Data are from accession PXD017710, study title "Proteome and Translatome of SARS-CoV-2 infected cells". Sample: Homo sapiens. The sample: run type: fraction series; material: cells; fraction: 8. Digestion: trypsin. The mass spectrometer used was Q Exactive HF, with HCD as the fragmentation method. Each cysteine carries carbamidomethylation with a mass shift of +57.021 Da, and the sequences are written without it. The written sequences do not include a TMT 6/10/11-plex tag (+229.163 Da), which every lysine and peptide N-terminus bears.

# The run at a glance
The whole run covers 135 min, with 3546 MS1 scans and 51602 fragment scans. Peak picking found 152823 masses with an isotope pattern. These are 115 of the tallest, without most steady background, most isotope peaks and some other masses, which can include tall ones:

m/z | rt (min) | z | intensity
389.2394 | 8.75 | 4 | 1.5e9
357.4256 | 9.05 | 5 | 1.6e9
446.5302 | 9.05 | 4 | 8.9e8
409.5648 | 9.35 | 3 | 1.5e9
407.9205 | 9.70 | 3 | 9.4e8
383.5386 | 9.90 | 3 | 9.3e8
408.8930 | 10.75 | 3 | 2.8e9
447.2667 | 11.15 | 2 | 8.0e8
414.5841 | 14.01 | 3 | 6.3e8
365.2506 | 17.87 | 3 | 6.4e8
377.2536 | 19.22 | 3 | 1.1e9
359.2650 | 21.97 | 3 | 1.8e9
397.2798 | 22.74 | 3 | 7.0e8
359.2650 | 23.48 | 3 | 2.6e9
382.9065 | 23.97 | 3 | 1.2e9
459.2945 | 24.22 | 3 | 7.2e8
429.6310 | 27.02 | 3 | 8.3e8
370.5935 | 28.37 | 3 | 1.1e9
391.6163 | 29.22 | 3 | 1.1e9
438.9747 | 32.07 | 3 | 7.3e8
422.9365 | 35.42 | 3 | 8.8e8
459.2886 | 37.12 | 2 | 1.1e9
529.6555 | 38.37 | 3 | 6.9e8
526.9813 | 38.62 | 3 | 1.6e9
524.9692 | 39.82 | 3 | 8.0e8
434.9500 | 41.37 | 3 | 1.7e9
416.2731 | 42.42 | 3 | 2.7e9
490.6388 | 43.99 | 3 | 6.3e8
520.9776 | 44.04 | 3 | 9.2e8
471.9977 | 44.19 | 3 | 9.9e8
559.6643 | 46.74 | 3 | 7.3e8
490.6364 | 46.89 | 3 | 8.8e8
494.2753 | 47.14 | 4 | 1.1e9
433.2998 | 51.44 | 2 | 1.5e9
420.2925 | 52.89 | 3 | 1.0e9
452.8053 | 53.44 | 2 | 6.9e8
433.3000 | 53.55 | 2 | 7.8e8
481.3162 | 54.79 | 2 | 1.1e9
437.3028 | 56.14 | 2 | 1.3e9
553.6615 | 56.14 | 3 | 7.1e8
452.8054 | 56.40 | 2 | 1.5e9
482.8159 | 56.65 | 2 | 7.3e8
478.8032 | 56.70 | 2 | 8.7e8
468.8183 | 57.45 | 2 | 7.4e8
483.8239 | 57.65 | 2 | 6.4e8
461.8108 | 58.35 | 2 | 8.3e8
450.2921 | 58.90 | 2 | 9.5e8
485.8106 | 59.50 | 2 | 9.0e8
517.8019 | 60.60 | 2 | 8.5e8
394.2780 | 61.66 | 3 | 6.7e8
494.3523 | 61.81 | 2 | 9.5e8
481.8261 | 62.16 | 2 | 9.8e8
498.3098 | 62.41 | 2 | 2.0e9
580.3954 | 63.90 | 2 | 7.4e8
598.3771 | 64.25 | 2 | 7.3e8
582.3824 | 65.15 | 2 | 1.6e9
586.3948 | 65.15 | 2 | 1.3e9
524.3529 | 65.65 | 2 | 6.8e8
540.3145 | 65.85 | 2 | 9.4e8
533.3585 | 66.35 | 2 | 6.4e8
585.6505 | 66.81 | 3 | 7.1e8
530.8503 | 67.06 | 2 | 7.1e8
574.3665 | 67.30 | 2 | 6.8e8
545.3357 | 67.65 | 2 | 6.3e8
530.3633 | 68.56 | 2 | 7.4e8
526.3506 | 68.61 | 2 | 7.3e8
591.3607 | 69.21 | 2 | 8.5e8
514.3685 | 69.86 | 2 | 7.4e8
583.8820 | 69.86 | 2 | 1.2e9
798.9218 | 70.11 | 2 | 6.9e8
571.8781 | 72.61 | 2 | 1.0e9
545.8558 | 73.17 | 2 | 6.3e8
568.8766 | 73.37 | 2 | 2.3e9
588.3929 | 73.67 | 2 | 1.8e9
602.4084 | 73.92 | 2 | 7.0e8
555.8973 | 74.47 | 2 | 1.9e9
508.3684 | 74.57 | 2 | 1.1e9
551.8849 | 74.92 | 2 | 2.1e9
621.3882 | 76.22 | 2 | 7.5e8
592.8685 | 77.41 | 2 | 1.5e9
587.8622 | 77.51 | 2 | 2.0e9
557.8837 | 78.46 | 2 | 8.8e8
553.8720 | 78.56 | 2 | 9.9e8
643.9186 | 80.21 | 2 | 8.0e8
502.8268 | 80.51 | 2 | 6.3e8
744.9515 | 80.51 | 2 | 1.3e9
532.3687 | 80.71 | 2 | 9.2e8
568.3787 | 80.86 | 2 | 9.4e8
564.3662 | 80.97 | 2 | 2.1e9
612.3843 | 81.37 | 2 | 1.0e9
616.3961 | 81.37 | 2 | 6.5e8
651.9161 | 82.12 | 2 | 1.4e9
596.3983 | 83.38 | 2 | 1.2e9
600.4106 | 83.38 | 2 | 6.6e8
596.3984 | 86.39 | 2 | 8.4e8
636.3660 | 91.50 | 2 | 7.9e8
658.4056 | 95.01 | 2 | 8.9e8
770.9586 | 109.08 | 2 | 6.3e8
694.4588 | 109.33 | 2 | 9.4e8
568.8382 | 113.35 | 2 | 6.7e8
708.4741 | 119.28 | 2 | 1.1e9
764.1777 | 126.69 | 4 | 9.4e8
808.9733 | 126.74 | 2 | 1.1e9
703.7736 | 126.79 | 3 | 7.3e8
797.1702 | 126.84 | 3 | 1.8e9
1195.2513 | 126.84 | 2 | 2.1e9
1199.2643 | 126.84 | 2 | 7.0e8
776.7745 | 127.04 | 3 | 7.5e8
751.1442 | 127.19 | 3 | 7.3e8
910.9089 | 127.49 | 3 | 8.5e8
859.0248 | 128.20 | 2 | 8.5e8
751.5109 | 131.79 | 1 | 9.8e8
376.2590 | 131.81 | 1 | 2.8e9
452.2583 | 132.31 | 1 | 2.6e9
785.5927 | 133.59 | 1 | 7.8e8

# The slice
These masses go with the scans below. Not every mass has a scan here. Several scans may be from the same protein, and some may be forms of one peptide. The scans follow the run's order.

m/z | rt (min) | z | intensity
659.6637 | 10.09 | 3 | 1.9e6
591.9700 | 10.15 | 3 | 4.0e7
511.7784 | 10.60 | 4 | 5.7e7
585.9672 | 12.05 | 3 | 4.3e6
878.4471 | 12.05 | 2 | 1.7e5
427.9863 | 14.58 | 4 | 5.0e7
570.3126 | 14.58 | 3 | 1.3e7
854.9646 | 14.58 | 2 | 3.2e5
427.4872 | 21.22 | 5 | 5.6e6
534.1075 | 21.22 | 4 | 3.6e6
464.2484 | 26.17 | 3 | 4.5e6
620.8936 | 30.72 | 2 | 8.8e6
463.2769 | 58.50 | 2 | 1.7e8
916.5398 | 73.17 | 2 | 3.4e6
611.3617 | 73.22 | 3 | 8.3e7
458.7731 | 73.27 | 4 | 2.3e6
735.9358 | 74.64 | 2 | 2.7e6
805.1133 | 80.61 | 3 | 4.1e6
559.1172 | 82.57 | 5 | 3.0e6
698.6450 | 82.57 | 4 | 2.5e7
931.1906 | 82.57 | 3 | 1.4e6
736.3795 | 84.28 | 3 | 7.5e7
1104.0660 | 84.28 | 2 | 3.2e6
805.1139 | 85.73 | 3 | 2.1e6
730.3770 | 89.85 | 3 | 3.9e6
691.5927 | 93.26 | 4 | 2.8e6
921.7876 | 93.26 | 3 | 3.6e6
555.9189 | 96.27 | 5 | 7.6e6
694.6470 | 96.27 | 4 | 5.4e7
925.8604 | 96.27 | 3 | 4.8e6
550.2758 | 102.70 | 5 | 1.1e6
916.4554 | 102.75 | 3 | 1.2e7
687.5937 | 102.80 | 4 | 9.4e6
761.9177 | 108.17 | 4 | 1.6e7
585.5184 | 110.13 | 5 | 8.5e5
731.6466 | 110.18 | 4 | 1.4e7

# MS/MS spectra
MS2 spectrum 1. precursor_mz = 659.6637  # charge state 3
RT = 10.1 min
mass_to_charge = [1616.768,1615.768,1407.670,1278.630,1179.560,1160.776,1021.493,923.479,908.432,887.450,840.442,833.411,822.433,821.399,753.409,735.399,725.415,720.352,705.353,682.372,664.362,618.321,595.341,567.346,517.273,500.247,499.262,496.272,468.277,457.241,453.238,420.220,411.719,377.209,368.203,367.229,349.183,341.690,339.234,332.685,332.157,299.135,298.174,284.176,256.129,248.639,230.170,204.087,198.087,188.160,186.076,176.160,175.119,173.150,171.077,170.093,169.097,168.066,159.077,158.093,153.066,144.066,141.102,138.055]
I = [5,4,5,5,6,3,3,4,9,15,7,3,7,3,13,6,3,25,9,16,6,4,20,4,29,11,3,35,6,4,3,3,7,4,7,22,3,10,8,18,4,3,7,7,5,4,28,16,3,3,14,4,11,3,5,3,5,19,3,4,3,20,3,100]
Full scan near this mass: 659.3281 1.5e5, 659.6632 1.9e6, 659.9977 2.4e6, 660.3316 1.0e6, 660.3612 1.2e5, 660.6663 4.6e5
Fragment ions: 175.12 (y1 +R), 349.18 (y3 +SS), 420.22 (y4 +A), 517.27 (y5 +P), 618.32 (y6 +T), 705.35 (y7 +S), 833.41 (y8 +Q), 1021.49 (y10 +ST), 1179.56 (y12 +SA), 1278.63 (y13 +V), 1407.67 (y14 +E), 367.23 (b1 +H), 496.27 (b2 +E), 248.64 (b2++), 595.34 (b3 +V), 298.17 (b3++), 682.37 (b4 +S), 341.69 (b4++), 753.41 (b5 +A), 377.21 (b5++), 840.44 (b6 +S), 158.09 (y1-NH3), 332.16 (y3-NH3), 499.26 (y5-H2O), 500.25 (y5-NH3), 664.36 (b4-H2O), 332.69 (b4-H2O++), 735.40 (b5-H2O), 368.20 (b5-H2O++), 822.43 (b6-H2O), 411.72 (b6-H2O++), 923.48 (b7-H2O), 339.23 (a1), 468.28 (a2), 567.35 (a3), 725.42 (a5), 138.06 (HexNAc fragment oxonium), 144.07 (HexNAc fragment oxonium), 168.07 (HexNAc-2H2O oxonium), 186.08 (HexNAc-H2O oxonium), 204.09 (HexNAc oxonium), 887.45 (Y0++), 141.10 (int PA-CO), 159.08 (int SA), 169.10 (int PA), 256.13 (int PAS), 230.17 (intact tag)
Top candidate: HEVSASTQSTPASSR with O-linked sugar of composition HexNAc1 (+203.079 Da); the site is not settled
How sure: 0.90
Protein: Spectrin beta chain, non-erythrocytic 1 (SPTBN1, Q01082)

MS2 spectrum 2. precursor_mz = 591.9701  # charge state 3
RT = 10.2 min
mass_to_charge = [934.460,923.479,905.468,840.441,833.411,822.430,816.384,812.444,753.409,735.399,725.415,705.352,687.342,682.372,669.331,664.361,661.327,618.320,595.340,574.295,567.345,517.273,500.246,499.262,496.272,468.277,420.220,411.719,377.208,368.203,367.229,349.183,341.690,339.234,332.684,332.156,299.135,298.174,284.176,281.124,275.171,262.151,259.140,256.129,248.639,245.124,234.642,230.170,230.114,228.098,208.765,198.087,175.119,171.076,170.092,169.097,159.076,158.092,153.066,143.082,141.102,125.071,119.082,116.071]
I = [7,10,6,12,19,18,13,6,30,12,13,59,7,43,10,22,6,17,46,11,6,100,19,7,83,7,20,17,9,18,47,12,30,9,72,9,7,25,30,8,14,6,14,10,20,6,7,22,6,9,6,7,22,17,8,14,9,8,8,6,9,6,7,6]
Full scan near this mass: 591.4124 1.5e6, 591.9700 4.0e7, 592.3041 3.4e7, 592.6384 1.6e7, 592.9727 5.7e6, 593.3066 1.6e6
Fragment ions: 175.12 (y1 +R), 262.15 (y2 +S), 349.18 (y3 +S), 420.22 (y4 +A), 517.27 (y5 +P), 259.14 (y5++), 618.32 (y6 +T), 705.35 (y7 +S), 833.41 (y8 +Q), 934.46 (y9 +T), 367.23 (b1 +H), 496.27 (b2 +E), 248.64 (b2++), 595.34 (b3 +V), 298.17 (b3++), 682.37 (b4 +S), 341.69 (b4++), 753.41 (b5 +A), 377.21 (b5++), 840.44 (b6 +S), 158.09 (y1-NH3), 245.12 (y2-NH3), 332.16 (y3-NH3), 499.26 (y5-H2O), 500.25 (y5-NH3), 687.34 (y7-H2O), 816.38 (y8-NH3), 664.36 (b4-H2O), 332.68 (b4-H2O++), 735.40 (b5-H2O), 368.20 (b5-H2O++), 822.43 (b6-H2O), 411.72 (b6-H2O++), 923.48 (b7-H2O), 669.33 (b11-NH3++), 339.23 (a1), 468.28 (a2), 567.35 (a3), 725.42 (a5), 812.44 (a6), 141.10 (int PA-CO), 159.08 (int SA), 169.10 (int PA), 230.11 (int TQ), 256.13 (int PAS), 230.17 (intact tag)
Top candidate: HEVSASTQSTPASSR
How sure: 0.99
Protein: Spectrin beta chain, non-erythrocytic 1 (SPTBN1, Q01082)

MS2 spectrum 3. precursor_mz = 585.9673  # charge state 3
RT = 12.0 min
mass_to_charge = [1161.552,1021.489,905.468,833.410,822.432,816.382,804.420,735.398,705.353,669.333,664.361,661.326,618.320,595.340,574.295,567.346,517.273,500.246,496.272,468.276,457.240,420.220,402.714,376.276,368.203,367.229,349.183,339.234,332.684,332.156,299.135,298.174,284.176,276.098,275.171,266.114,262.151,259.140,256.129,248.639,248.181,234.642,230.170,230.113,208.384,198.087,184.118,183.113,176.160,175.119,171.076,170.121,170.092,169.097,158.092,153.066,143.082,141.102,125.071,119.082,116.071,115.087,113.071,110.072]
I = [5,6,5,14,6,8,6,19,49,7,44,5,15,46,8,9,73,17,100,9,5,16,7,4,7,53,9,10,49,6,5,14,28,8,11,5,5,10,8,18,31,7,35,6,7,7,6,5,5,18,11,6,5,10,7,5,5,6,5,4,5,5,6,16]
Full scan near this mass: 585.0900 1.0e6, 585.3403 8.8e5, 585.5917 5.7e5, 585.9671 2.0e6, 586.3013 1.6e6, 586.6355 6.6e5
Compared with scan 2, the neutral mass is about 18.01 Da lighter. Shared peaks include that scan's y2, y3, y4, y5, y5++, y6, y7 and y8. Moved by the same mass, divided by the ion's charge: that scan's b4 to 664.36, b4++ to 332.68, b5 to 735.40, b5++ to 368.20, b6 to 822.43.
Fragment ions: 175.12 (y1 +R), 262.15 (y2 +S), 349.18 (y3 +S), 420.22 (y4 +A), 517.27 (y5 +P), 259.14 (y5++), 618.32 (y6 +T), 705.35 (y7 +S), 833.41 (y8 +Q), 1021.49 (y10 +ST), 1161.55 (y12 +S[Dehydrated]A), 367.23 (b1 +H), 184.12 (b1++), 496.27 (b2 +E), 248.64 (b2++), 595.34 (b3 +V), 298.17 (b3++), 664.36 (b4 +S[Dehydrated]), 332.68 (b4++), 735.40 (b5 +A), 368.20 (b5++), 822.43 (b6 +S), 158.09 (y1-NH3), 332.16 (y3-NH3), 500.25 (y5-NH3), 816.38 (y8-NH3), 804.42 (b6-H2O), 402.71 (b6-H2O++), 905.47 (b7-H2O), 339.23 (a1), 468.28 (a2), 567.35 (a3), 141.10 (int VS[Dehydrated]-CO), 169.10 (int VS[Dehydrated]), 230.11 (int TQ), 256.13 (int PAS), 110.07 (H immonium), 230.17 (intact tag)
Top candidate: HEVS[Dehydrated]ASTQSTPASSR
How sure: 0.90
Protein: Spectrin beta chain, non-erythrocytic 1 (SPTBN1, Q01082)

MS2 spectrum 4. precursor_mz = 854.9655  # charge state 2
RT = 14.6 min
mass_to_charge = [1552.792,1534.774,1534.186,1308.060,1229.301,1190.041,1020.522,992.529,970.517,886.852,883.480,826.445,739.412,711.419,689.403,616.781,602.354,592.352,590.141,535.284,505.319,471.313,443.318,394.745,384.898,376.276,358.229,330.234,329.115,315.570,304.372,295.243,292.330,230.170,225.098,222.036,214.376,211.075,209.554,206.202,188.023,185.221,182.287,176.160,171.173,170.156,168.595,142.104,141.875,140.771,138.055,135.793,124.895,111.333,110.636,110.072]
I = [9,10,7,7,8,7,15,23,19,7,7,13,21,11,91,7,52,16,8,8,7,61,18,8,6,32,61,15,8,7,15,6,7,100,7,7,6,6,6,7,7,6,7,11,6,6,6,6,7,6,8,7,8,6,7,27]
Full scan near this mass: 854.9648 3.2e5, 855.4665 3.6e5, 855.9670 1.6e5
Fragment ions: 376.28 (y1 +K), 505.32 (y2 +E), 592.35 (y3 +S), 689.40 (y4 +P), 970.52 (y7 +SGH), 358.23 (b1 +Q), 471.31 (b2 +L), 602.35 (b3 +M), 739.41 (b4 +H), 826.45 (b5 +S), 1020.52 (b7 +GH), 330.23 (a1), 443.32 (a2), 711.42 (a4), 992.53 (a7), 225.10 (int HS), 110.07 (H immonium), 230.17 (intact tag)
Top candidate: QLMHSGHPSEK
How sure: 0.99
Protein: Spectrin beta chain, non-erythrocytic 1 (SPTBN1, Q01082)

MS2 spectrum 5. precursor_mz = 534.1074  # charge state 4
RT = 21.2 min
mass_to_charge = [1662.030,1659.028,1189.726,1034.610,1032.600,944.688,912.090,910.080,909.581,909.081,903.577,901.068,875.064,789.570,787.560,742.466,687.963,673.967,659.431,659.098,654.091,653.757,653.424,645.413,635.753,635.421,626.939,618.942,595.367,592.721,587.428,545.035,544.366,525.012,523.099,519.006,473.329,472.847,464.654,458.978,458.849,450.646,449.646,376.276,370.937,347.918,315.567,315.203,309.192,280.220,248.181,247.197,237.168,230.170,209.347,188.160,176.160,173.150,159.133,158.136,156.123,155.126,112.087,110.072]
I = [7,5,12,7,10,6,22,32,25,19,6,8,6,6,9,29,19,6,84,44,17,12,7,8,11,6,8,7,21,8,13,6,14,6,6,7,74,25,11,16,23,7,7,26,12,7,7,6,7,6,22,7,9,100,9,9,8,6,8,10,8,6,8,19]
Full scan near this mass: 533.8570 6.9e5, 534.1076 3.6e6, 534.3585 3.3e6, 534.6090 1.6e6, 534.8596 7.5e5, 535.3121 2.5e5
Fragment ions: 376.28 (y1 +K), 473.33 (y2 +P), 237.17 (y2++), 544.37 (y3 +A), 645.41 (y4 +T), 742.47 (y5 +P), 1189.73 (y9), 595.37 (y9++), 587.43 (b1 +K), 944.69 (b2 +K), 472.85 (b2++), 315.57 (b2+++), 347.92 (b3+++ +P), 464.65 (b6+++ +PPR), 687.96 (b6-NH3++), 112.09 (R-NH3 immonium), 230.17 (intact tag)
Top candidate: KKPPPRPTAPK
How sure: 0.99
Protein: Tyrosine-protein phosphatase non-receptor type 23 (PTPN23, Q9H3S7)

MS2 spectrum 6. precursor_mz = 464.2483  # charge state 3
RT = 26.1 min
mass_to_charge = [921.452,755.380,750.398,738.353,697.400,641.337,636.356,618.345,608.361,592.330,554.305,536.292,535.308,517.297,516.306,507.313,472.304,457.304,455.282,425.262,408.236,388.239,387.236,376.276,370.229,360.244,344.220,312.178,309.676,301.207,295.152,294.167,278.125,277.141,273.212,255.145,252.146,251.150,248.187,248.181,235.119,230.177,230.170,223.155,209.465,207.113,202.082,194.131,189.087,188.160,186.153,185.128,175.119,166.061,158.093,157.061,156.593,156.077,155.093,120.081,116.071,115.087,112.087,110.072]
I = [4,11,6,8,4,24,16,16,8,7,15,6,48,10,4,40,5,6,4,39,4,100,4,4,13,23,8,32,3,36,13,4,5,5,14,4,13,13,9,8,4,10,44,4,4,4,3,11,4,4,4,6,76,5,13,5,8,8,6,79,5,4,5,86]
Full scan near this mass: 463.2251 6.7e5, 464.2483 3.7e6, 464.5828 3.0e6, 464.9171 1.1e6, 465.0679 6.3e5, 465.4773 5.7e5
Fragment ions: 175.12 (y1 +R), 312.18 (y2 +H), 156.59 (y2++), 425.26 (y3 +L), 554.31 (y4 +E), 641.34 (y5 +S), 755.38 (y6 +N), 301.21 (b1 +A), 388.24 (b2 +S), 535.31 (b3 +F), 636.36 (b4 +T), 750.40 (b5 +N), 158.09 (y1-NH3), 294.17 (y2-H2O), 295.15 (y2-NH3), 408.24 (y3-NH3), 536.29 (y4-H2O), 738.35 (y6-NH3), 370.23 (b2-H2O), 517.30 (b3-H2O), 618.35 (b4-H2O), 273.21 (a1), 360.24 (a2), 507.31 (a3), 608.36 (a4), 202.08 (int NS), 223.16 (int LH-CO), 251.15 (int LH), 110.07 (H immonium), 112.09 (R-NH3 immonium), 120.08 (F immonium), 230.17 (intact tag)
Top candidate: ASFTNSELHR
How sure: 0.99
Protein: Tyrosine-protein phosphatase non-receptor type 23 (PTPN23, Q9H3S7)

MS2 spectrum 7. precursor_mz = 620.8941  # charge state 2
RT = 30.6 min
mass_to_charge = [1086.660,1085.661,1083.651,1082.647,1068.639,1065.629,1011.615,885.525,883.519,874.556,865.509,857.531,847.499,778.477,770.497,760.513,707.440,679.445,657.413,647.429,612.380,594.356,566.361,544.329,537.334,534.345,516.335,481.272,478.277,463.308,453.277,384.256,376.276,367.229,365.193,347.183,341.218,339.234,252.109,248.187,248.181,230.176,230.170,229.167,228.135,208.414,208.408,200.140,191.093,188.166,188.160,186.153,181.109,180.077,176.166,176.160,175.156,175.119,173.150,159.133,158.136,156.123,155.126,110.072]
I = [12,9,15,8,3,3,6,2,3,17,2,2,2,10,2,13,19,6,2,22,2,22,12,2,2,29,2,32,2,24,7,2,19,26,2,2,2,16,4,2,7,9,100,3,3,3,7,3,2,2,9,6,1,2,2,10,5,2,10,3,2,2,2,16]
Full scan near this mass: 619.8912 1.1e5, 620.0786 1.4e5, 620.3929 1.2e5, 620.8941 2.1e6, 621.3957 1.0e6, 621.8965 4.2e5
Fragment ions: 376.28 (y1 +K), 463.31 (y2 +S), 534.35 (y3 +A), 647.43 (y4 +L), 760.51 (y5 +L), 874.56 (y6 +N), 367.23 (b1 +H), 481.27 (b2 +N), 594.36 (b3 +L), 707.44 (b4 +L), 778.48 (b5 +A), 865.51 (b6 +S), 516.34 (y3-H2O), 857.53 (y6-NH3), 847.50 (b6-H2O), 339.23 (a1), 453.28 (a2), 566.36 (a3), 679.45 (a4), 612.38 (precursor-NH3++), 200.14 (int NL-CO), 228.14 (int NL), 341.22 (int NLL), 110.07 (H immonium), 230.17 (intact tag)
Top candidate: HNLLASK
How sure: 0.99
Protein: Spectrin beta chain, non-erythrocytic 1 (SPTBN1, Q01082)

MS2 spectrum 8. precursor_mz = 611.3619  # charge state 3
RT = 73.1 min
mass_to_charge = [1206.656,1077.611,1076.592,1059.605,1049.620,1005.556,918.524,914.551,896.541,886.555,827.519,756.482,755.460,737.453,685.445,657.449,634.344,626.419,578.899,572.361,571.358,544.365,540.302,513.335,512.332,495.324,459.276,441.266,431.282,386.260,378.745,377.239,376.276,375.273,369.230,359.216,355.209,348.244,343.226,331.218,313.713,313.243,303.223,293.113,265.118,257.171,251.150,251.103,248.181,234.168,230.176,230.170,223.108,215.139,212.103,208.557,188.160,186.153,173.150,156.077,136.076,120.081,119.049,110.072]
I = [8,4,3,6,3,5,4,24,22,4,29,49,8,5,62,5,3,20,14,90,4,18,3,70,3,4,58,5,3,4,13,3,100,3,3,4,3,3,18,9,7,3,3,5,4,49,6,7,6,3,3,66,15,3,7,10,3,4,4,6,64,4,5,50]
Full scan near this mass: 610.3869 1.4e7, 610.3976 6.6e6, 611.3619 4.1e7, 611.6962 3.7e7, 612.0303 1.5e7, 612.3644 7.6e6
Fragment ions: 376.28 (y1 +K), 513.34 (y2 +H), 257.17 (y2++), 626.42 (y3 +L), 313.71 (y3++), 755.46 (y4 +E), 918.52 (y5 +Y), 1005.56 (y6 +S), 1076.59 (y7 +A), 331.22 (b1 +T), 459.28 (b2 +Q), 572.36 (b3 +I), 685.45 (b4 +L), 756.48 (b5 +A), 827.52 (b6 +A), 914.55 (b7 +S), 1077.61 (b8 +Y), 1206.66 (b9 +E), 495.32 (y2-H2O), 737.45 (y4-H2O), 369.23 (y4-H2O++), 441.27 (b2-H2O), 896.54 (b7-H2O), 1059.61 (b8-H2O), 303.22 (a1), 431.28 (a2), 544.37 (a3), 657.45 (a4), 886.56 (a7), 1049.62 (a8), 223.11 (int SY-CO), 251.10 (int SY), 251.15 (int LH), 265.12 (int YE-CO), 293.11 (int YE), 110.07 (H immonium), 136.08 (Y immonium), 230.17 (intact tag)
Top candidate: TQILAASYELHK
How sure: 0.99
Protein: Spectrin beta chain, non-erythrocytic 1 (SPTBN1, Q01082)

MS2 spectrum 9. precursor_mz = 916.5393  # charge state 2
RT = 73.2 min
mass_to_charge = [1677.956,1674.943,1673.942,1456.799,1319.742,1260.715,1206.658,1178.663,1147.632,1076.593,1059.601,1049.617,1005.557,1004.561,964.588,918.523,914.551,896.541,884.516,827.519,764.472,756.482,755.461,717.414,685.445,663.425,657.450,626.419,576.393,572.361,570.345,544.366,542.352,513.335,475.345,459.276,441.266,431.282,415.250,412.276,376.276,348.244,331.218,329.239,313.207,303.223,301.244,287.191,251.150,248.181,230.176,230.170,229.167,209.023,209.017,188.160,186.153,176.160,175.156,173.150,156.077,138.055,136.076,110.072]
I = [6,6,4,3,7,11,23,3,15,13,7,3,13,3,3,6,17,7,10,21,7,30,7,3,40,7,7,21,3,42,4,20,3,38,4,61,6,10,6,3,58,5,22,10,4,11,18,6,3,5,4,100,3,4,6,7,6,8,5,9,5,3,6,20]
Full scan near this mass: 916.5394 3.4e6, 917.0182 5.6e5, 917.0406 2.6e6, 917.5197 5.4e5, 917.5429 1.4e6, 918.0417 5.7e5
Same neutral mass as scan 8, in a different charge state and at about the same time. Recurring here: that scan's b9, y1, y2, y3, y4, y5, y6 and y7.
Fragment ions: 376.28 (y1 +K), 513.34 (y2 +H), 626.42 (y3 +L), 755.46 (y4 +E), 918.52 (y5 +Y), 1005.56 (y6 +S), 1076.59 (y7 +A), 1147.63 (y8 +A), 1260.72 (y9 +L), 331.22 (b1 +T), 459.28 (b2 +Q), 572.36 (b3 +I), 685.45 (b4 +L), 756.48 (b5 +A), 827.52 (b6 +A), 914.55 (b7 +S), 1206.66 (b9 +YE), 1319.74 (b10 +L), 1456.80 (b11 +H), 441.27 (b2-H2O), 896.54 (b7-H2O), 1059.60 (b8-H2O), 303.22 (a1), 431.28 (a2), 544.37 (a3), 657.45 (a4), 1178.66 (a9), 251.15 (int LH), 110.07 (H immonium), 136.08 (Y immonium), 230.17 (intact tag)
Top candidate: TQILAASYELHK
How sure: 0.99
Protein: Spectrin beta chain, non-erythrocytic 1 (SPTBN1, Q01082)

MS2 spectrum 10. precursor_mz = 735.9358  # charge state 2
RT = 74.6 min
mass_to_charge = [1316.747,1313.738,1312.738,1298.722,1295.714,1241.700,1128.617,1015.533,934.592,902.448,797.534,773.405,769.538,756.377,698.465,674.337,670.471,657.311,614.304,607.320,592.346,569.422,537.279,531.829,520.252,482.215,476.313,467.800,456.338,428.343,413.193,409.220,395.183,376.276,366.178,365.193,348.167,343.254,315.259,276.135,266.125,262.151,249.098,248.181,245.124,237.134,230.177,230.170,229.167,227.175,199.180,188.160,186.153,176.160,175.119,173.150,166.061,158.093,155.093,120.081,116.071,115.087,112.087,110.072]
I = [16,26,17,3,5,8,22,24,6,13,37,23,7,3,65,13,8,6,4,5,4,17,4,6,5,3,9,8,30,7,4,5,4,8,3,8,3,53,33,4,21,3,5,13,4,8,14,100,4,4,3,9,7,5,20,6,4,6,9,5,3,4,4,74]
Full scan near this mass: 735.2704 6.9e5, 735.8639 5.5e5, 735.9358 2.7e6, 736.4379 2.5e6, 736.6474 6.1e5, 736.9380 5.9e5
Fragment ions: 175.12 (y1 +R), 262.15 (y2 +S), 409.22 (y3 +F), 537.28 (y4 +Q), 674.34 (y5 +H), 773.41 (y6 +V), 902.45 (y7 +E), 1015.53 (y8 +L), 1128.62 (y9 +I), 343.25 (b1 +L), 456.34 (b2 +I), 569.42 (b3 +L), 698.47 (b4 +E), 797.53 (b5 +V), 934.59 (b6 +H), 467.80 (b6++), 531.83 (b7++ +Q), 158.09 (y1-NH3), 245.12 (y2-NH3), 520.25 (y4-NH3), 657.31 (y5-NH3), 756.38 (y6-NH3), 315.26 (a1), 428.34 (a2), 670.47 (a4), 769.54 (a5), 199.18 (int IL-CO), 227.18 (int IL), 237.13 (int VH), 266.13 (int HQ), 276.14 (int QF), 348.17 (int EVH-H2O), 365.19 (int VHQ), 366.18 (int EVH), 413.19 (int HQF), 110.07 (H immonium), 112.09 (R-NH3 immonium), 120.08 (F immonium), 230.17 (intact tag)
Top candidate: LILEVHQFSR
How sure: 0.99
Protein: Spectrin beta chain, non-erythrocytic 1 (SPTBN1, Q01082)

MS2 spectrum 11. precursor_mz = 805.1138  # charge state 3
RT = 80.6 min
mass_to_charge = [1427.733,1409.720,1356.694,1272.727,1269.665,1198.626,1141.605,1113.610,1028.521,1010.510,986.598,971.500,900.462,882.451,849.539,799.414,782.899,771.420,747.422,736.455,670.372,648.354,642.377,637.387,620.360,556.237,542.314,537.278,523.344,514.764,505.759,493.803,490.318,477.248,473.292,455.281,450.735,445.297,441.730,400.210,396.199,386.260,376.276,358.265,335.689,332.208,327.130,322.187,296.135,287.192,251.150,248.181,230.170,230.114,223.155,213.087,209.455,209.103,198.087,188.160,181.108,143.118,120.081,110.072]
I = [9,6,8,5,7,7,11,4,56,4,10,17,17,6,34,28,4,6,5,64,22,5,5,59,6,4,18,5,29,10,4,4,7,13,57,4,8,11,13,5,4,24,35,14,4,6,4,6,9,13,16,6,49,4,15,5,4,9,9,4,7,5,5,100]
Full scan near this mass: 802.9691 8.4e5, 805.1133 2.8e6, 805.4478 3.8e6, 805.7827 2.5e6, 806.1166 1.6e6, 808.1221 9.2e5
Fragment ions: 376.28 (y1 +K), 523.34 (y2 +F), 637.39 (y3 +N), 736.46 (y4 +V), 849.54 (y5 +L), 986.60 (y6 +H), 493.80 (y6++), 1272.73 (y10), 287.19 (b1 +G), 386.26 (b2 +V), 473.29 (b3 +S), 542.31 (b4 +S[Dehydrated]), 670.37 (b5 +Q), 799.41 (b6 +E), 900.46 (b7 +T), 971.50 (b8 +A), 1028.52 (b9 +G), 1141.61 (b10 +I), 1198.63 (b11 +G), 1269.67 (b12 +A), 1356.69 (b13 +S), 1427.73 (b14 +A), 782.90 (b15++ +H), 620.36 (y3-NH3), 455.28 (b3-H2O), 882.45 (b7-H2O), 1010.51 (b9-H2O), 1409.72 (b14-H2O), 358.27 (a2), 445.30 (a3), 642.38 (a5), 771.42 (a6), 1113.61 (a10), 181.11 (int AH-CO), 198.09 (int S[Dehydrated]Q), 209.10 (int AH), 223.16 (int HL-CO), 230.11 (int TAG), 251.15 (int HL), 296.14 (int SAH), 322.19 (int AHL), 327.13 (int S[Dehydrated]QE), 110.07 (H immonium), 120.08 (F immonium), 230.17 (intact tag)
Top candidate: GVSS[Dehydrated]QETAGIGASAHLVNFK
How sure: 0.80
Not ruled out: GVS[Dehydrated]SQETAGIGASAHLVNFK, probability 0.10
The doubt is over which residue is modified.
Protein: Nicotinamide phosphoribosyltransferase (NAMPT, P43490)

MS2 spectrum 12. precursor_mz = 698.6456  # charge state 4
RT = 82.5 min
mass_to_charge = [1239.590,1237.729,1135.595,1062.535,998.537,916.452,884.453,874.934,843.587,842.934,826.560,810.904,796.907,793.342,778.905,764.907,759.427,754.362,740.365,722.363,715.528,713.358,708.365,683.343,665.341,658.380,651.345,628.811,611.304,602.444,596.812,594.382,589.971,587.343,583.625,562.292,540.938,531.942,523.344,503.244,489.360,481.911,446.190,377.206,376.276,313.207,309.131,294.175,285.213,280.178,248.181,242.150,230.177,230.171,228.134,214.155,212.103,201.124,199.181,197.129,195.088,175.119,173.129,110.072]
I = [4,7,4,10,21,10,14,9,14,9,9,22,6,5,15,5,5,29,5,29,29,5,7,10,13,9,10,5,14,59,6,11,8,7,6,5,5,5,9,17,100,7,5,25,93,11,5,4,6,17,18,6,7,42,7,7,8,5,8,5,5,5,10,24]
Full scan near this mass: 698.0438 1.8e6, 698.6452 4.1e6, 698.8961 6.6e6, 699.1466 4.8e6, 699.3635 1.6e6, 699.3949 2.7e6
Fragment ions: 376.28 (y1 +K), 489.36 (y2 +I), 602.44 (y3 +L), 715.53 (y4 +L), 843.59 (y5 +Q), 377.21 (b1 +M[Oxidation]), 587.34 (b3 +PL), 658.38 (b4 +A), 759.43 (b5 +T), 1062.54 (b8 +STD), 628.81 (b10++ +HG), 754.36 (b12++ +HN), 503.24 (b12+++), 810.90 (b13++ +L), 540.94 (b13+++), 874.93 (b14++ +Q), 583.63 (b14+++), 826.56 (y5-NH3), 523.34 (b3-CH4SO), 594.38 (b4-CH4SO), 998.54 (b8-CH4SO), 1135.60 (b9-CH4SO), 916.45 (b15-H2O++), 173.13 (int TV-CO), 195.09 (int HG), 201.12 (int TV), 214.16 (int LQ-CO), 228.13 (int NL), 242.15 (int LQ), 309.13 (int GHN), 446.19 (int HGHN), 110.07 (H immonium), 230.17 (intact tag)
Top candidate: M[Oxidation]PLATSTDHGHNLQTVQLLIK
How sure: 0.99
Protein: Spectrin beta chain, non-erythrocytic 1 (SPTBN1, Q01082)

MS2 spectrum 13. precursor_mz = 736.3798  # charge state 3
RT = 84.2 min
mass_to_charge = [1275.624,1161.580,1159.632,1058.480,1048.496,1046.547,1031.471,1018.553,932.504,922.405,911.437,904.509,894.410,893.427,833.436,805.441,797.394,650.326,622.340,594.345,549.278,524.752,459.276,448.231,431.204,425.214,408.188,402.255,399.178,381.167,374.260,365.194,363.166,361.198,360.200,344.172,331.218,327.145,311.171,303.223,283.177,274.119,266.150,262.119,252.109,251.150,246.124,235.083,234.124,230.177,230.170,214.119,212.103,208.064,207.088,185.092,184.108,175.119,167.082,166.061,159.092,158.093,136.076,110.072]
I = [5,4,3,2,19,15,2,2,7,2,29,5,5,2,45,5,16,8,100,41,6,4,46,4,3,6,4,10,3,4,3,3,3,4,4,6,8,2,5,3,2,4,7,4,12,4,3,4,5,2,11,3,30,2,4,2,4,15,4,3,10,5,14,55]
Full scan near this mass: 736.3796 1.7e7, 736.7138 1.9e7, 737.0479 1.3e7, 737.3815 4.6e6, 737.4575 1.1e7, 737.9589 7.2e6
Fragment ions: 175.12 (y1 +R), 361.20 (y2 +W), 448.23 (y3 +S), 549.28 (y4 +T), 650.33 (y5 +T), 797.39 (y6 +F), 911.44 (y7 +N), 1048.50 (y8 +H), 524.75 (y8++), 1161.58 (y9 +I), 1275.62 (y10 +N), 331.22 (b1 +T), 402.26 (b2 +A), 459.28 (b3 +G), 622.34 (b4 +Y), 833.44 (b6 +PN), 932.50 (b7 +V), 1046.55 (b8 +N), 1159.63 (b9 +I), 158.09 (y1-NH3), 344.17 (y2-NH3), 431.20 (y3-NH3), 893.43 (y7-H2O), 894.41 (y7-NH3), 1031.47 (y8-NH3), 303.22 (a1), 374.26 (a2), 594.35 (a4), 805.44 (a6), 904.51 (a7), 1018.55 (a8), 184.11 (int PN-CO), 212.10 (int PN), 214.12 (int NV), 234.12 (int NF-CO), 246.12 (int SW-CO), 251.15 (int IH), 252.11 (int HN), 262.12 (int NF), 274.12 (int SW), 311.17 (int PNV), 363.17 (int NFT), 365.19 (int NIH), 399.18 (int HNF), 425.21 (int PNVN), 110.07 (H immonium), 136.08 (Y immonium), 159.09 (W immonium), 230.17 (intact tag)
Top candidate: TAGYPNVNIHNFTTSWR
How sure: 0.99
Protein: Spectrin beta chain, non-erythrocytic 1 (SPTBN1, Q01082)

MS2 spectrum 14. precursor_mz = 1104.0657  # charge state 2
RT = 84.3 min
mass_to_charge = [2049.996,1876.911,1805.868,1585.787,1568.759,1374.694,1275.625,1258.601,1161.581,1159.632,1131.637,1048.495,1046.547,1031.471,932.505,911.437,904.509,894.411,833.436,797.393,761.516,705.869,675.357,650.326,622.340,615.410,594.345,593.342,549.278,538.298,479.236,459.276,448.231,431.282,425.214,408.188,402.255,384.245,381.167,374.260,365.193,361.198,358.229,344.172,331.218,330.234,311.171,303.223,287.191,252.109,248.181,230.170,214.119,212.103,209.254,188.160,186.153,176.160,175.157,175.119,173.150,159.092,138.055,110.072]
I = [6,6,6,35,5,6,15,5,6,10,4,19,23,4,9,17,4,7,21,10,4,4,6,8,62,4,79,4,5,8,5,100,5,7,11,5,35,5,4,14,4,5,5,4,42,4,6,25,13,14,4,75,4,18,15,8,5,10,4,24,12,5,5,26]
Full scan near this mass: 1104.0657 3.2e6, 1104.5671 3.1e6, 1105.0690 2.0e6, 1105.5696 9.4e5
Same neutral mass as scan 13, in a different charge state and at about the same time. Shared peaks include that scan's y3, y4, y5, y6, y7, y8, y9 and y10.
Fragment ions: 175.12 (y1 +R), 361.20 (y2 +W), 448.23 (y3 +S), 549.28 (y4 +T), 650.33 (y5 +T), 797.39 (y6 +F), 911.44 (y7 +N), 1048.50 (y8 +H), 1161.58 (y9 +I), 1275.63 (y10 +N), 1374.69 (y11 +V), 1585.79 (y13 +PN), 1805.87 (y15 +GY), 1876.91 (y16 +A), 331.22 (b1 +T), 402.26 (b2 +A), 459.28 (b3 +G), 622.34 (b4 +Y), 833.44 (b6 +PN), 932.51 (b7 +V), 1046.55 (b8 +N), 1159.63 (b9 +I), 705.87 (b11++ +HN), 344.17 (y2-NH3), 894.41 (y7-NH3), 1031.47 (y8-NH3), 1258.60 (y10-NH3), 1568.76 (y13-NH3), 384.25 (b2-H2O), 303.22 (a1), 374.26 (a2), 431.28 (a3), 594.35 (a4), 904.51 (a7), 1131.64 (a9), 212.10 (int PN), 214.12 (int NV), 252.11 (int HN), 311.17 (int PNV), 365.19 (int NIH), 425.21 (int PNVN), 479.24 (int NIHN), 538.30 (int PNVNI), 675.36 (int PNVNIH), 110.07 (H immonium), 159.09 (W immonium), 230.17 (intact tag)
Top candidate: TAGYPNVNIHNFTTSWR
How sure: 0.99
Protein: Spectrin beta chain, non-erythrocytic 1 (SPTBN1, Q01082)

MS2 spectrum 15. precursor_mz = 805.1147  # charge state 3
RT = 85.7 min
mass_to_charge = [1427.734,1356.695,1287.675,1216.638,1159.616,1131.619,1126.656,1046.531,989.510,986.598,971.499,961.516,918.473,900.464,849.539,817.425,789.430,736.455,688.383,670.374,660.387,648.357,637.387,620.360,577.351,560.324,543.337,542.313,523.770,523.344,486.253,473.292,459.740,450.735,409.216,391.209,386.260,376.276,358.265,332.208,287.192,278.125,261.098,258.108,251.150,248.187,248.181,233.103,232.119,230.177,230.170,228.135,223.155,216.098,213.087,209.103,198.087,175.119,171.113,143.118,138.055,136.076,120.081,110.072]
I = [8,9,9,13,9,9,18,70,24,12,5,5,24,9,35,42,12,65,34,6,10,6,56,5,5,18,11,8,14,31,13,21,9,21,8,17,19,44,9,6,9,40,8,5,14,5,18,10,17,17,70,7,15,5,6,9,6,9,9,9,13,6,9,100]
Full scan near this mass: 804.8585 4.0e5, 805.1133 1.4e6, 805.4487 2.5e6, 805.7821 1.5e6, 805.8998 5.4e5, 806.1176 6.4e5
Fragment ions: 376.28 (y1 +K), 523.34 (y2 +F), 637.39 (y3 +N), 736.46 (y4 +V), 849.54 (y5 +L), 986.60 (y6 +H), 1126.66 (y8 +S[Dehydrated]A), 287.19 (b1 +G), 386.26 (b2 +V), 473.29 (b3 +S), 560.32 (b4 +S), 688.38 (b5 +Q), 817.43 (b6 +E), 918.47 (b7 +T), 989.51 (b8 +A), 1046.53 (b9 +G), 1159.62 (b10 +I), 1216.64 (b11 +G), 1287.68 (b12 +A), 1356.70 (b13 +S[Dehydrated]), 1427.73 (b14 +A), 620.36 (y3-NH3), 542.31 (b4-H2O), 670.37 (b5-H2O), 900.46 (b7-H2O), 971.50 (b8-H2O), 358.27 (a2), 660.39 (a5), 789.43 (a6), 961.52 (a8), 1131.62 (a10), 143.12 (int GI-CO), 171.11 (int GI), 198.09 (int GAS[Dehydrated]), 209.10 (int AH), 216.10 (int SQ), 223.16 (int HL-CO), 228.14 (int GIG), 251.15 (int HL), 258.11 (int QE), 278.13 (int S[Dehydrated]AH), 391.21 (int S[Dehydrated]AHL), 110.07 (H immonium), 120.08 (F immonium), 230.17 (intact tag)
Top candidate: GVSSQETAGIGAS[Dehydrated]AHLVNFK
How sure: 0.90
Protein: Nicotinamide phosphoribosyltransferase (NAMPT, P43490)

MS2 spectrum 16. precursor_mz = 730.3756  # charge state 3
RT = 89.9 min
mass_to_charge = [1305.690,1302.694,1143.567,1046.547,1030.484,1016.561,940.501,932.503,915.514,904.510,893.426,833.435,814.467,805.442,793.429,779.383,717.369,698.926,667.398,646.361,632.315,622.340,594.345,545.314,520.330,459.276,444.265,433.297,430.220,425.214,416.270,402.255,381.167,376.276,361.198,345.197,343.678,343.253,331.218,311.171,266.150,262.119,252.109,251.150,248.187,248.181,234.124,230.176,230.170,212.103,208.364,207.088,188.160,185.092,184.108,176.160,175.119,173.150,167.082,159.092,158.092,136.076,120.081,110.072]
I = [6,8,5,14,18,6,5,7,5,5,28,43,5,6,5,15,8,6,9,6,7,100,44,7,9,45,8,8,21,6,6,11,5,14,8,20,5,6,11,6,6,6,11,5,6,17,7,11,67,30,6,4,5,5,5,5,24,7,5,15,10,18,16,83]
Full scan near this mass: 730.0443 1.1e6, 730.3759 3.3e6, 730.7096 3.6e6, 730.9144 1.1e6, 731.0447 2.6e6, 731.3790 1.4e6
Relative to scan 14, this peptide measures about 18.01 Da lighter. Recurring here: that scan's b2, b3, b4, b6, b7, b8, y1 and y2. Moved by the same mass: scan 14's y3 to 430.22, y5 to 632.32, y6 to 779.38, y7 to 893.43, y8 to 1030.48.
Fragment ions: 175.12 (y1 +R), 361.20 (y2 +W), 430.22 (y3 +S[Dehydrated]), 632.32 (y5 +TT), 779.38 (y6 +F), 893.43 (y7 +N), 1030.48 (y8 +H), 1143.57 (y9 +I), 331.22 (b1 +T), 402.26 (b2 +A), 459.28 (b3 +G), 622.34 (b4 +Y), 833.44 (b6 +PN), 932.50 (b7 +V), 1046.55 (b8 +N), 158.09 (y1-NH3), 594.35 (a4), 805.44 (a6), 904.51 (a7), 184.11 (int PN-CO), 212.10 (int PN), 234.12 (int NF-CO), 251.15 (int IH), 252.11 (int HN), 262.12 (int NF), 311.17 (int PNV), 425.21 (int PNVN), 110.07 (H immonium), 120.08 (F immonium), 136.08 (Y immonium), 159.09 (W immonium), 230.17 (intact tag)
Top candidate: TAGYPNVNIHNFTTS[Dehydrated]WR
How sure: 0.85
Protein: Spectrin beta chain, non-erythrocytic 1 (SPTBN1, Q01082)

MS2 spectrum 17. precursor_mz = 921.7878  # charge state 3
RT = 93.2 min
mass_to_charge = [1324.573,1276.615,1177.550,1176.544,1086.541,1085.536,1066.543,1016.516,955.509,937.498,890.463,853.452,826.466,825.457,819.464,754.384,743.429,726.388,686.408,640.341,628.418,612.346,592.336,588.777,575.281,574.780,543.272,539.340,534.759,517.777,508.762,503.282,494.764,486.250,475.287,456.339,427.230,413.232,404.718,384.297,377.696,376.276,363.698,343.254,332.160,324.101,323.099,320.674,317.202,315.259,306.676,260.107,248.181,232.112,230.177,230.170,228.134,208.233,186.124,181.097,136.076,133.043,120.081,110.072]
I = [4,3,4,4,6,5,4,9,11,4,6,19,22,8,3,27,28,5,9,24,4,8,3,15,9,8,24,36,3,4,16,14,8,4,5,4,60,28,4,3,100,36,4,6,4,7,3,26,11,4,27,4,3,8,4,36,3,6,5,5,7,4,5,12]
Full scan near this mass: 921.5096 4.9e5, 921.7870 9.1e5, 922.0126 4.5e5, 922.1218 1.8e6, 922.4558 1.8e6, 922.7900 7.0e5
Fragment ions: 376.28 (y1 +K), 539.34 (y2 +Y), 686.41 (y3 +F), 743.43 (y4 +G), 890.46 (y5 +M[Oxidation]), 317.20 (b1 +S), 503.28 (b2 +W), 640.34 (b3 +H), 320.67 (b3++), 754.38 (b4 +N), 377.70 (b4++), 853.45 (b5 +V), 427.23 (b5++), 1016.52 (b6 +Y), 508.76 (b6++), 1176.54 (b7 +C), 588.78 (b7++), 826.47 (y5-CH4SO), 955.51 (y6-CH4SO), 475.29 (a2), 612.35 (a3), 726.39 (a4), 825.46 (a5), 228.13 (int IN), 232.11 (int CV-CO), 260.11 (int CV), 324.10 (int YC), 110.07 (H immonium), 120.08 (F immonium), 133.04 (C(cam) immonium), 136.08 (Y immonium), 230.17 (intact tag), 1177.55 (b7 isotope)
Top candidate: SWHNVYCVINNQEM[Oxidation]GFYK
How sure: 0.99
Protein: Spectrin beta chain, non-erythrocytic 1 (SPTBN1, Q01082)

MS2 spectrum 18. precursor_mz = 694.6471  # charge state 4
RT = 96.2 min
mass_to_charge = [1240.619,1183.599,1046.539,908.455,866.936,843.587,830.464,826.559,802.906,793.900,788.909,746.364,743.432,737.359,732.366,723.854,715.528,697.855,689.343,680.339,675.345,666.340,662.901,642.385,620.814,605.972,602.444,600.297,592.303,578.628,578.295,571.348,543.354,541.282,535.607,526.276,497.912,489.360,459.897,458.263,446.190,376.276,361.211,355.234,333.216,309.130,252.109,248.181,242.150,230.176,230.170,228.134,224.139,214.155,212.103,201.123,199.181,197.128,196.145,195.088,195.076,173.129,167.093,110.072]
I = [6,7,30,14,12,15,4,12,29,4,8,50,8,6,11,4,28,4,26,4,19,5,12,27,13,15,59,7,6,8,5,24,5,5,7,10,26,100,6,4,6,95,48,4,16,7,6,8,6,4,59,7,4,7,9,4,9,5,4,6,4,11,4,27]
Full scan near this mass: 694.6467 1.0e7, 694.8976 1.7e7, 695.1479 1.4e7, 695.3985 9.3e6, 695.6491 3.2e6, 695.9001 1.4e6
Against scan 12, this peptide measures about 15.99 Da lighter. Shared peaks include that scan's y1, y2, y3, y4 and y5. Moved by the same mass: that scan's b1 to 361.21, b3 to 571.35, b4 to 642.39, b5 to 743.43, b8 to 1046.54.
Fragment ions: 376.28 (y1 +K), 489.36 (y2 +I), 602.44 (y3 +L), 715.53 (y4 +L), 843.59 (y5 +Q), 361.21 (b1 +M), 458.26 (b2 +P), 571.35 (b3 +L), 642.39 (b4 +A), 743.43 (b5 +T), 830.46 (b6 +S), 1046.54 (b8 +TD), 1183.60 (b9 +H), 592.30 (b9++), 1240.62 (b10 +G), 620.81 (b10++), 689.34 (b11++ +H), 459.90 (b11+++), 746.36 (b12++ +N), 497.91 (b12+++), 802.91 (b13++ +L), 535.61 (b13+++), 866.94 (b14++ +Q), 578.30 (b14+++), 826.56 (y5-NH3), 680.34 (b11-H2O++), 737.36 (b12-H2O++), 793.90 (b13-H2O++), 908.46 (b15-H2O++), 333.22 (a1), 543.35 (a3), 167.09 (int HG-CO), 173.13 (int TV-CO), 195.09 (int HG), 201.12 (int TV), 214.16 (int LQ-CO), 228.13 (int NL), 242.15 (int LQ), 252.11 (int HN), 309.13 (int GHN), 355.23 (int QLL), 446.19 (int HGHN), 110.07 (H immonium), 230.17 (intact tag), 578.63 (b14+++ isotope)
Top candidate: MPLATSTDHGHNLQTVQLLIK
How sure: 0.99
Protein: Spectrin beta chain, non-erythrocytic 1 (SPTBN1, Q01082)

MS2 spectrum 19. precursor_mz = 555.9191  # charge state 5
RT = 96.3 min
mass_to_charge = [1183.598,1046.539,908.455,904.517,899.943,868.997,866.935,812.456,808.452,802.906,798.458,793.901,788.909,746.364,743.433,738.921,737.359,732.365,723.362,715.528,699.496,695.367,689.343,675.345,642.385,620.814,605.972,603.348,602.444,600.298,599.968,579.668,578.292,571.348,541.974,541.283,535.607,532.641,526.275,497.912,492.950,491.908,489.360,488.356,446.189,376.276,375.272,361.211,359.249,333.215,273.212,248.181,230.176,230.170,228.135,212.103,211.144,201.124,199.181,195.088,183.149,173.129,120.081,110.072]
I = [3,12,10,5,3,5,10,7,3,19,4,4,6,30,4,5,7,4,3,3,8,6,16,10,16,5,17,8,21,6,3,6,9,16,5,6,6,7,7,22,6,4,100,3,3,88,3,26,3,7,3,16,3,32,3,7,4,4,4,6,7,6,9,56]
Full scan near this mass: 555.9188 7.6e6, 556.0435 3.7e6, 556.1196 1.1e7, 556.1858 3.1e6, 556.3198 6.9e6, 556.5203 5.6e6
The same neutral mass as scan 18, in a different charge state and at about the same time. Recurring here: that scan's b13++, b13+++, b14++, b14+++, y1, y2, y3 and y4.
Fragment ions: 376.28 (y1 +K), 489.36 (y2 +I), 602.44 (y3 +L), 715.53 (y4 +L), 361.21 (b1 +M), 571.35 (b3 +PL), 642.39 (b4 +A), 743.43 (b5 +T), 1046.54 (b8 +STD), 1183.60 (b9 +H), 620.81 (b10++ +G), 689.34 (b11++ +H), 746.36 (b12++ +N), 497.91 (b12+++), 802.91 (b13++ +L), 535.61 (b13+++), 866.94 (b14++ +Q), 578.29 (b14+++), 359.25 (y1-NH3), 812.46 (b6-H2O), 737.36 (b12-H2O++), 793.90 (b13-H2O++), 908.46 (b15-H2O++), 333.22 (a1), 173.13 (int TV-CO), 183.15 (int PL-CO), 195.09 (int HG), 201.12 (int TV), 211.14 (int PL), 228.14 (int NL), 446.19 (int HGHN), 110.07 (H immonium), 230.17 (intact tag)
Top candidate: MPLATSTDHGHNLQTVQLLIK
How sure: 0.99
Protein: Spectrin beta chain, non-erythrocytic 1 (SPTBN1, Q01082)

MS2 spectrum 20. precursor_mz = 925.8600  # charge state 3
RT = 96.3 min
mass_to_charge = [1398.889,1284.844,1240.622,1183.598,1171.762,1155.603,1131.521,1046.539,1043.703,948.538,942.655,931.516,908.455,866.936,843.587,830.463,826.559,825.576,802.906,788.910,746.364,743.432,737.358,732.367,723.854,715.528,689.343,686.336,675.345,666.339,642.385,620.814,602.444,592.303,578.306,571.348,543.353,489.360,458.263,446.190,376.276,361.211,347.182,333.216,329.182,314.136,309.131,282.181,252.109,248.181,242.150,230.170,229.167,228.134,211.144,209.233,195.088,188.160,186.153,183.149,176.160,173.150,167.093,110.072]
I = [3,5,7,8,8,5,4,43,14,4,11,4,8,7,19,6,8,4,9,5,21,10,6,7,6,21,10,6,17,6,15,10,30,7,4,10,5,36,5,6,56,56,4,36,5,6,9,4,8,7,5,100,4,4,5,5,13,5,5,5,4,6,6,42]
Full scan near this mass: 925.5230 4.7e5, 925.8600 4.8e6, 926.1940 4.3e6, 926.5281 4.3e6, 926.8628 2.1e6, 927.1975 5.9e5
The same neutral mass as scan 19, at another charge and at about the same time. Recurring here: that scan's b11++, b12++, b13++, b14++, y1, y2, y3 and y4.
Fragment ions: 376.28 (y1 +K), 489.36 (y2 +I), 602.44 (y3 +L), 715.53 (y4 +L), 843.59 (y5 +Q), 942.66 (y6 +V), 1043.70 (y7 +T), 1171.76 (y8 +Q), 1284.84 (y9 +L), 1398.89 (y10 +N), 361.21 (b1 +M), 458.26 (b2 +P), 571.35 (b3 +L), 642.39 (b4 +A), 743.43 (b5 +T), 830.46 (b6 +S), 931.52 (b7 +T), 1046.54 (b8 +D), 1183.60 (b9 +H), 592.30 (b9++), 1240.62 (b10 +G), 620.81 (b10++), 689.34 (b11++ +H), 746.36 (b12++ +N), 802.91 (b13++ +L), 866.94 (b14++ +Q), 826.56 (y5-NH3), 737.36 (b12-H2O++), 908.46 (b15-H2O++), 333.22 (a1), 543.35 (a3), 1155.60 (a9), 167.09 (int HG-CO), 183.15 (int PL-CO), 195.09 (int HG), 211.14 (int PL), 228.13 (int NL), 242.15 (int LQ), 252.11 (int HN), 282.18 (int PLA), 309.13 (int GHN), 329.18 (int QTV), 446.19 (int HGHN), 110.07 (H immonium), 230.17 (intact tag)
Top candidate: MPLATSTDHGHNLQTVQLLIK
How sure: 0.99
Protein: Spectrin beta chain, non-erythrocytic 1 (SPTBN1, Q01082)

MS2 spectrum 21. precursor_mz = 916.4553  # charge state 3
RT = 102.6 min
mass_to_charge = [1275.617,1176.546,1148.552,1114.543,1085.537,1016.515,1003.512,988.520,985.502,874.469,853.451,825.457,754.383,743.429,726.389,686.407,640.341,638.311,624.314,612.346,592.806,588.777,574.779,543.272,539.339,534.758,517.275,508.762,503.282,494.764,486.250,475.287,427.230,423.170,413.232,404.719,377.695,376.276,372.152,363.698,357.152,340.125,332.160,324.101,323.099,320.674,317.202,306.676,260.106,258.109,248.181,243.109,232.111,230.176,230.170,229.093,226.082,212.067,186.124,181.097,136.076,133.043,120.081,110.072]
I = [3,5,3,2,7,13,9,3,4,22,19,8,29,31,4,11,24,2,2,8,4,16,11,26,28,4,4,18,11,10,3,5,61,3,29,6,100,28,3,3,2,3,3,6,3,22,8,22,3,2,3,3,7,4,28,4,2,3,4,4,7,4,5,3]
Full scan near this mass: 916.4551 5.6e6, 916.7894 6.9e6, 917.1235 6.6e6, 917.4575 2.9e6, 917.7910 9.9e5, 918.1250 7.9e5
Relative to scan 17, this peptide measures about 16.00 Da lighter. Shared peaks include scan 17's b6, b6++, b7, b7++, y1, y2, y3 and y4. Shifted by that mass: that scan's y5 to 874.47.
Fragment ions: 376.28 (y1 +K), 539.34 (y2 +Y), 686.41 (y3 +F), 743.43 (y4 +G), 874.47 (y5 +M), 1003.51 (y6 +E), 317.20 (b1 +S), 503.28 (b2 +W), 640.34 (b3 +H), 320.67 (b3++), 754.38 (b4 +N), 377.70 (b4++), 853.45 (b5 +V), 427.23 (b5++), 1016.52 (b6 +Y), 508.76 (b6++), 1176.55 (b7 +C), 588.78 (b7++), 1275.62 (b8 +V), 638.31 (b8++), 985.50 (y6-H2O), 1114.54 (y7-NH3), 475.29 (a2), 612.35 (a3), 726.39 (a4), 825.46 (a5), 988.52 (a6), 1148.55 (a7), 229.09 (int NN), 232.11 (int CV-CO), 243.11 (int NQ), 258.11 (int QE), 260.11 (int CV), 324.10 (int YC), 357.15 (int NNQ), 372.15 (int NQE), 423.17 (int VYC), 110.07 (H immonium), 120.08 (F immonium), 133.04 (C(cam) immonium), 136.08 (Y immonium), 230.17 (intact tag)
Top candidate: SWHNVYCVINNQEMGFYK
How sure: 0.99
Protein: Spectrin beta chain, non-erythrocytic 1 (SPTBN1, Q01082)

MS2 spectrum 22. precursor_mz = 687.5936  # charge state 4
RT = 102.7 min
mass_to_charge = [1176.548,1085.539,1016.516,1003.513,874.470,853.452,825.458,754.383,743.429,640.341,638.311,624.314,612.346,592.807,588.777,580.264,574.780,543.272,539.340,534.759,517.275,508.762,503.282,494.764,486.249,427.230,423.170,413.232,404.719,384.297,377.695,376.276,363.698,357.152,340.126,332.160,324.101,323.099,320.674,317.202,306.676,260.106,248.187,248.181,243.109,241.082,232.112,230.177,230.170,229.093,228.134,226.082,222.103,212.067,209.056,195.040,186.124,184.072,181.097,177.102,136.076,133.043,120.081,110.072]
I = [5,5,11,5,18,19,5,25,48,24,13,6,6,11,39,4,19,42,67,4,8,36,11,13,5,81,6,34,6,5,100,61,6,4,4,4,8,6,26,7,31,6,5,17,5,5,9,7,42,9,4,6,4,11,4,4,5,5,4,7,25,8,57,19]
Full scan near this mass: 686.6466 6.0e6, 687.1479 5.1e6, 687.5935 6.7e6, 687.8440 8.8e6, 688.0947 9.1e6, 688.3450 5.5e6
The same neutral mass as scan 21, in a different charge state and at about the same time. The peaks in common include that scan's b7, b7++, b8++, y1, y2, y4, y5 and y6.
Fragment ions: 376.28 (y1 +K), 539.34 (y2 +Y), 743.43 (y4 +GF), 874.47 (y5 +M), 1003.51 (y6 +E), 317.20 (b1 +S), 503.28 (b2 +W), 640.34 (b3 +H), 320.67 (b3++), 754.38 (b4 +N), 377.70 (b4++), 853.45 (b5 +V), 427.23 (b5++), 1016.52 (b6 +Y), 508.76 (b6++), 1176.55 (b7 +C), 588.78 (b7++), 638.31 (b8++ +V), 580.26 (b7-NH3++), 612.35 (a3), 825.46 (a5), 228.13 (int IN), 229.09 (int NN), 232.11 (int CV-CO), 243.11 (int NQ), 260.11 (int CV), 324.10 (int YC), 357.15 (int NNQ), 423.17 (int VYC), 110.07 (H immonium), 120.08 (F immonium), 133.04 (C(cam) immonium), 136.08 (Y immonium), 230.17 (intact tag)
Top candidate: SWHNVYCVINNQEMGFYK
How sure: 0.99
Protein: Spectrin beta chain, non-erythrocytic 1 (SPTBN1, Q01082)

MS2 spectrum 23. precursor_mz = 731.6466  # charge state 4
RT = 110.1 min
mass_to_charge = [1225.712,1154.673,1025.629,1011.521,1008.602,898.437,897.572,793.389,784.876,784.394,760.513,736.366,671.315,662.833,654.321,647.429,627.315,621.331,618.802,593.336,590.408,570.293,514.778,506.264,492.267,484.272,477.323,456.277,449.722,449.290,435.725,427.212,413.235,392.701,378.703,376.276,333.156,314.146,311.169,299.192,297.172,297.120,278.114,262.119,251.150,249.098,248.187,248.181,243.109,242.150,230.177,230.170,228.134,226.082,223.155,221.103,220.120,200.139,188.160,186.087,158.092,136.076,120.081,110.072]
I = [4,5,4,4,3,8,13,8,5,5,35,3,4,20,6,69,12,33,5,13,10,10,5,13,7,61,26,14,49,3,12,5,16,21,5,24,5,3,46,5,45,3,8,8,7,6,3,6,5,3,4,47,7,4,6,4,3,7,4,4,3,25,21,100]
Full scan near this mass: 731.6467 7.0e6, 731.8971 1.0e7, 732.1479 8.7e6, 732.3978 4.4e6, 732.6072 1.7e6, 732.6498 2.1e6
Fragment ions: 376.28 (y1 +K), 477.32 (y2 +T), 590.41 (y3 +L), 647.43 (y4 +G), 760.51 (y5 +L), 897.57 (y6 +H), 449.29 (y6++), 1025.63 (y7 +Q), 1154.67 (y8 +E), 1225.71 (y9 +A), 299.19 (b1 +S[Dehydrated]), 413.24 (b2 +N), 484.27 (b3 +A), 621.33 (b4 +H), 311.17 (b4++), 784.39 (b5 +Y), 392.70 (b5++), 898.44 (b6 +N), 449.72 (b6++), 1011.52 (b7 +L), 506.26 (b7++), 570.29 (b8++ +Q), 627.32 (b9++ +N), 662.83 (b10++ +A), 736.37 (b11++ +F), 793.39 (b12++ +N), 1008.60 (y7-NH3), 618.80 (b9-NH3++), 654.32 (b10-NH3++), 784.88 (b12-NH3++), 456.28 (a3), 593.34 (a4), 158.09 (int NA-CO), 186.09 (int NA), 200.14 (int NL-CO), 223.16 (int HL-CO), 228.13 (int NL), 242.15 (int LQ), 243.11 (int QN), 251.15 (int HL), 262.12 (int FN), 278.11 (int YN), 314.15 (int QNA), 333.16 (int NAF), 110.07 (H immonium), 120.08 (F immonium), 136.08 (Y immonium), 230.17 (intact tag)
Top candidate: S[Dehydrated]NAHYNLQNAFNLAEQHLGLTK
How sure: 0.90
Protein: Spectrin beta chain, non-erythrocytic 1 (SPTBN1, Q01082)

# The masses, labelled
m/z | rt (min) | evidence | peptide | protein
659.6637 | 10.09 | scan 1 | HEVSASTQSTPASSR + O-linked sugar of composition HexNAc1 (+203.079 Da) (site open) | SPTBN1
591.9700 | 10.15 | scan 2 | HEVSASTQSTPASSR | SPTBN1
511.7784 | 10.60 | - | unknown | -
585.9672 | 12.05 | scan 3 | HEVS[Dehydrated]ASTQSTPASSR | SPTBN1
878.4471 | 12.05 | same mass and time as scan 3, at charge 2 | HEVS[Dehydrated]ASTQSTPASSR | SPTBN1
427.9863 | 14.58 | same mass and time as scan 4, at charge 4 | QLMHSGHPSEK | SPTBN1
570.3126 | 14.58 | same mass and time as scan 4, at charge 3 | QLMHSGHPSEK | SPTBN1
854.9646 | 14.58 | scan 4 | QLMHSGHPSEK | SPTBN1
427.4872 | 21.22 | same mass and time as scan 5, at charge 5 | KKPPPRPTAPK | PTPN23
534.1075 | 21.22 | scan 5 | KKPPPRPTAPK | PTPN23
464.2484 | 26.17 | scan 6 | ASFTNSELHR | PTPN23
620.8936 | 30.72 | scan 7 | HNLLASK | SPTBN1
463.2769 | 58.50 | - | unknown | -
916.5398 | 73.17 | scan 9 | TQILAASYELHK | SPTBN1
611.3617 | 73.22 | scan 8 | TQILAASYELHK | SPTBN1
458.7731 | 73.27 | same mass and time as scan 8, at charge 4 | TQILAASYELHK | SPTBN1
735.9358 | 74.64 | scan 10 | LILEVHQFSR | SPTBN1
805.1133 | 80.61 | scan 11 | GVSS[Dehydrated]QETAGIGASAHLVNFK (site uncertain) | NAMPT
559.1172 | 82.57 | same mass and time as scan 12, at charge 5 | M[Oxidation]PLATSTDHGHNLQTVQLLIK | SPTBN1
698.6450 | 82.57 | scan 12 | M[Oxidation]PLATSTDHGHNLQTVQLLIK | SPTBN1
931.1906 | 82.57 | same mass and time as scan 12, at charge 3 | M[Oxidation]PLATSTDHGHNLQTVQLLIK | SPTBN1
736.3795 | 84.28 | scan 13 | TAGYPNVNIHNFTTSWR | SPTBN1
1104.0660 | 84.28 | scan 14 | TAGYPNVNIHNFTTSWR | SPTBN1
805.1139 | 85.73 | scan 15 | GVSSQETAGIGAS[Dehydrated]AHLVNFK | NAMPT
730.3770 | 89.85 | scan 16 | TAGYPNVNIHNFTTS[Dehydrated]WR | SPTBN1
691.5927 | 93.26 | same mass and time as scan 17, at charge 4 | SWHNVYCVINNQEM[Oxidation]GFYK | SPTBN1
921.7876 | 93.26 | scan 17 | SWHNVYCVINNQEM[Oxidation]GFYK | SPTBN1
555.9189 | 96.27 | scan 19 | MPLATSTDHGHNLQTVQLLIK | SPTBN1
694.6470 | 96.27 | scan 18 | MPLATSTDHGHNLQTVQLLIK | SPTBN1
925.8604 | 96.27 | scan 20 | MPLATSTDHGHNLQTVQLLIK | SPTBN1
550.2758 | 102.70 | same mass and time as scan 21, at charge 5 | SWHNVYCVINNQEMGFYK | SPTBN1
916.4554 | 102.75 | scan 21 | SWHNVYCVINNQEMGFYK | SPTBN1
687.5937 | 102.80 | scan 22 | SWHNVYCVINNQEMGFYK | SPTBN1
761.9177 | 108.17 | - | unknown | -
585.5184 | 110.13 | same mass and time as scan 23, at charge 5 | S[Dehydrated]NAHYNLQNAFNLAEQHLGLTK | SPTBN1
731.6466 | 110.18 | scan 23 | S[Dehydrated]NAHYNLQNAFNLAEQHLGLTK | SPTBN1

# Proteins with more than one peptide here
- Scans 1, 2, 3, 4, 7, 8, 9, 10, 12, 13, 14, 16, 17, 18, 19, 20, 21, 22 and 23: 9 peptides of Spectrin beta chain, non-erythrocytic 1 (SPTBN1, Q01082). These scans cover residues 187-203, 228-249, 914-924, 1479-1485, 1505-1525, 1798-1809, 2015-2024, 2221-2238 and 2311-2325 of its 2364 residues.
- Scans 5 and 6: 2 peptides of Tyrosine-protein phosphatase non-receptor type 23 (PTPN23, Q9H3S7). These scans cover residues 508-517 and 714-724 of its 1636 residues.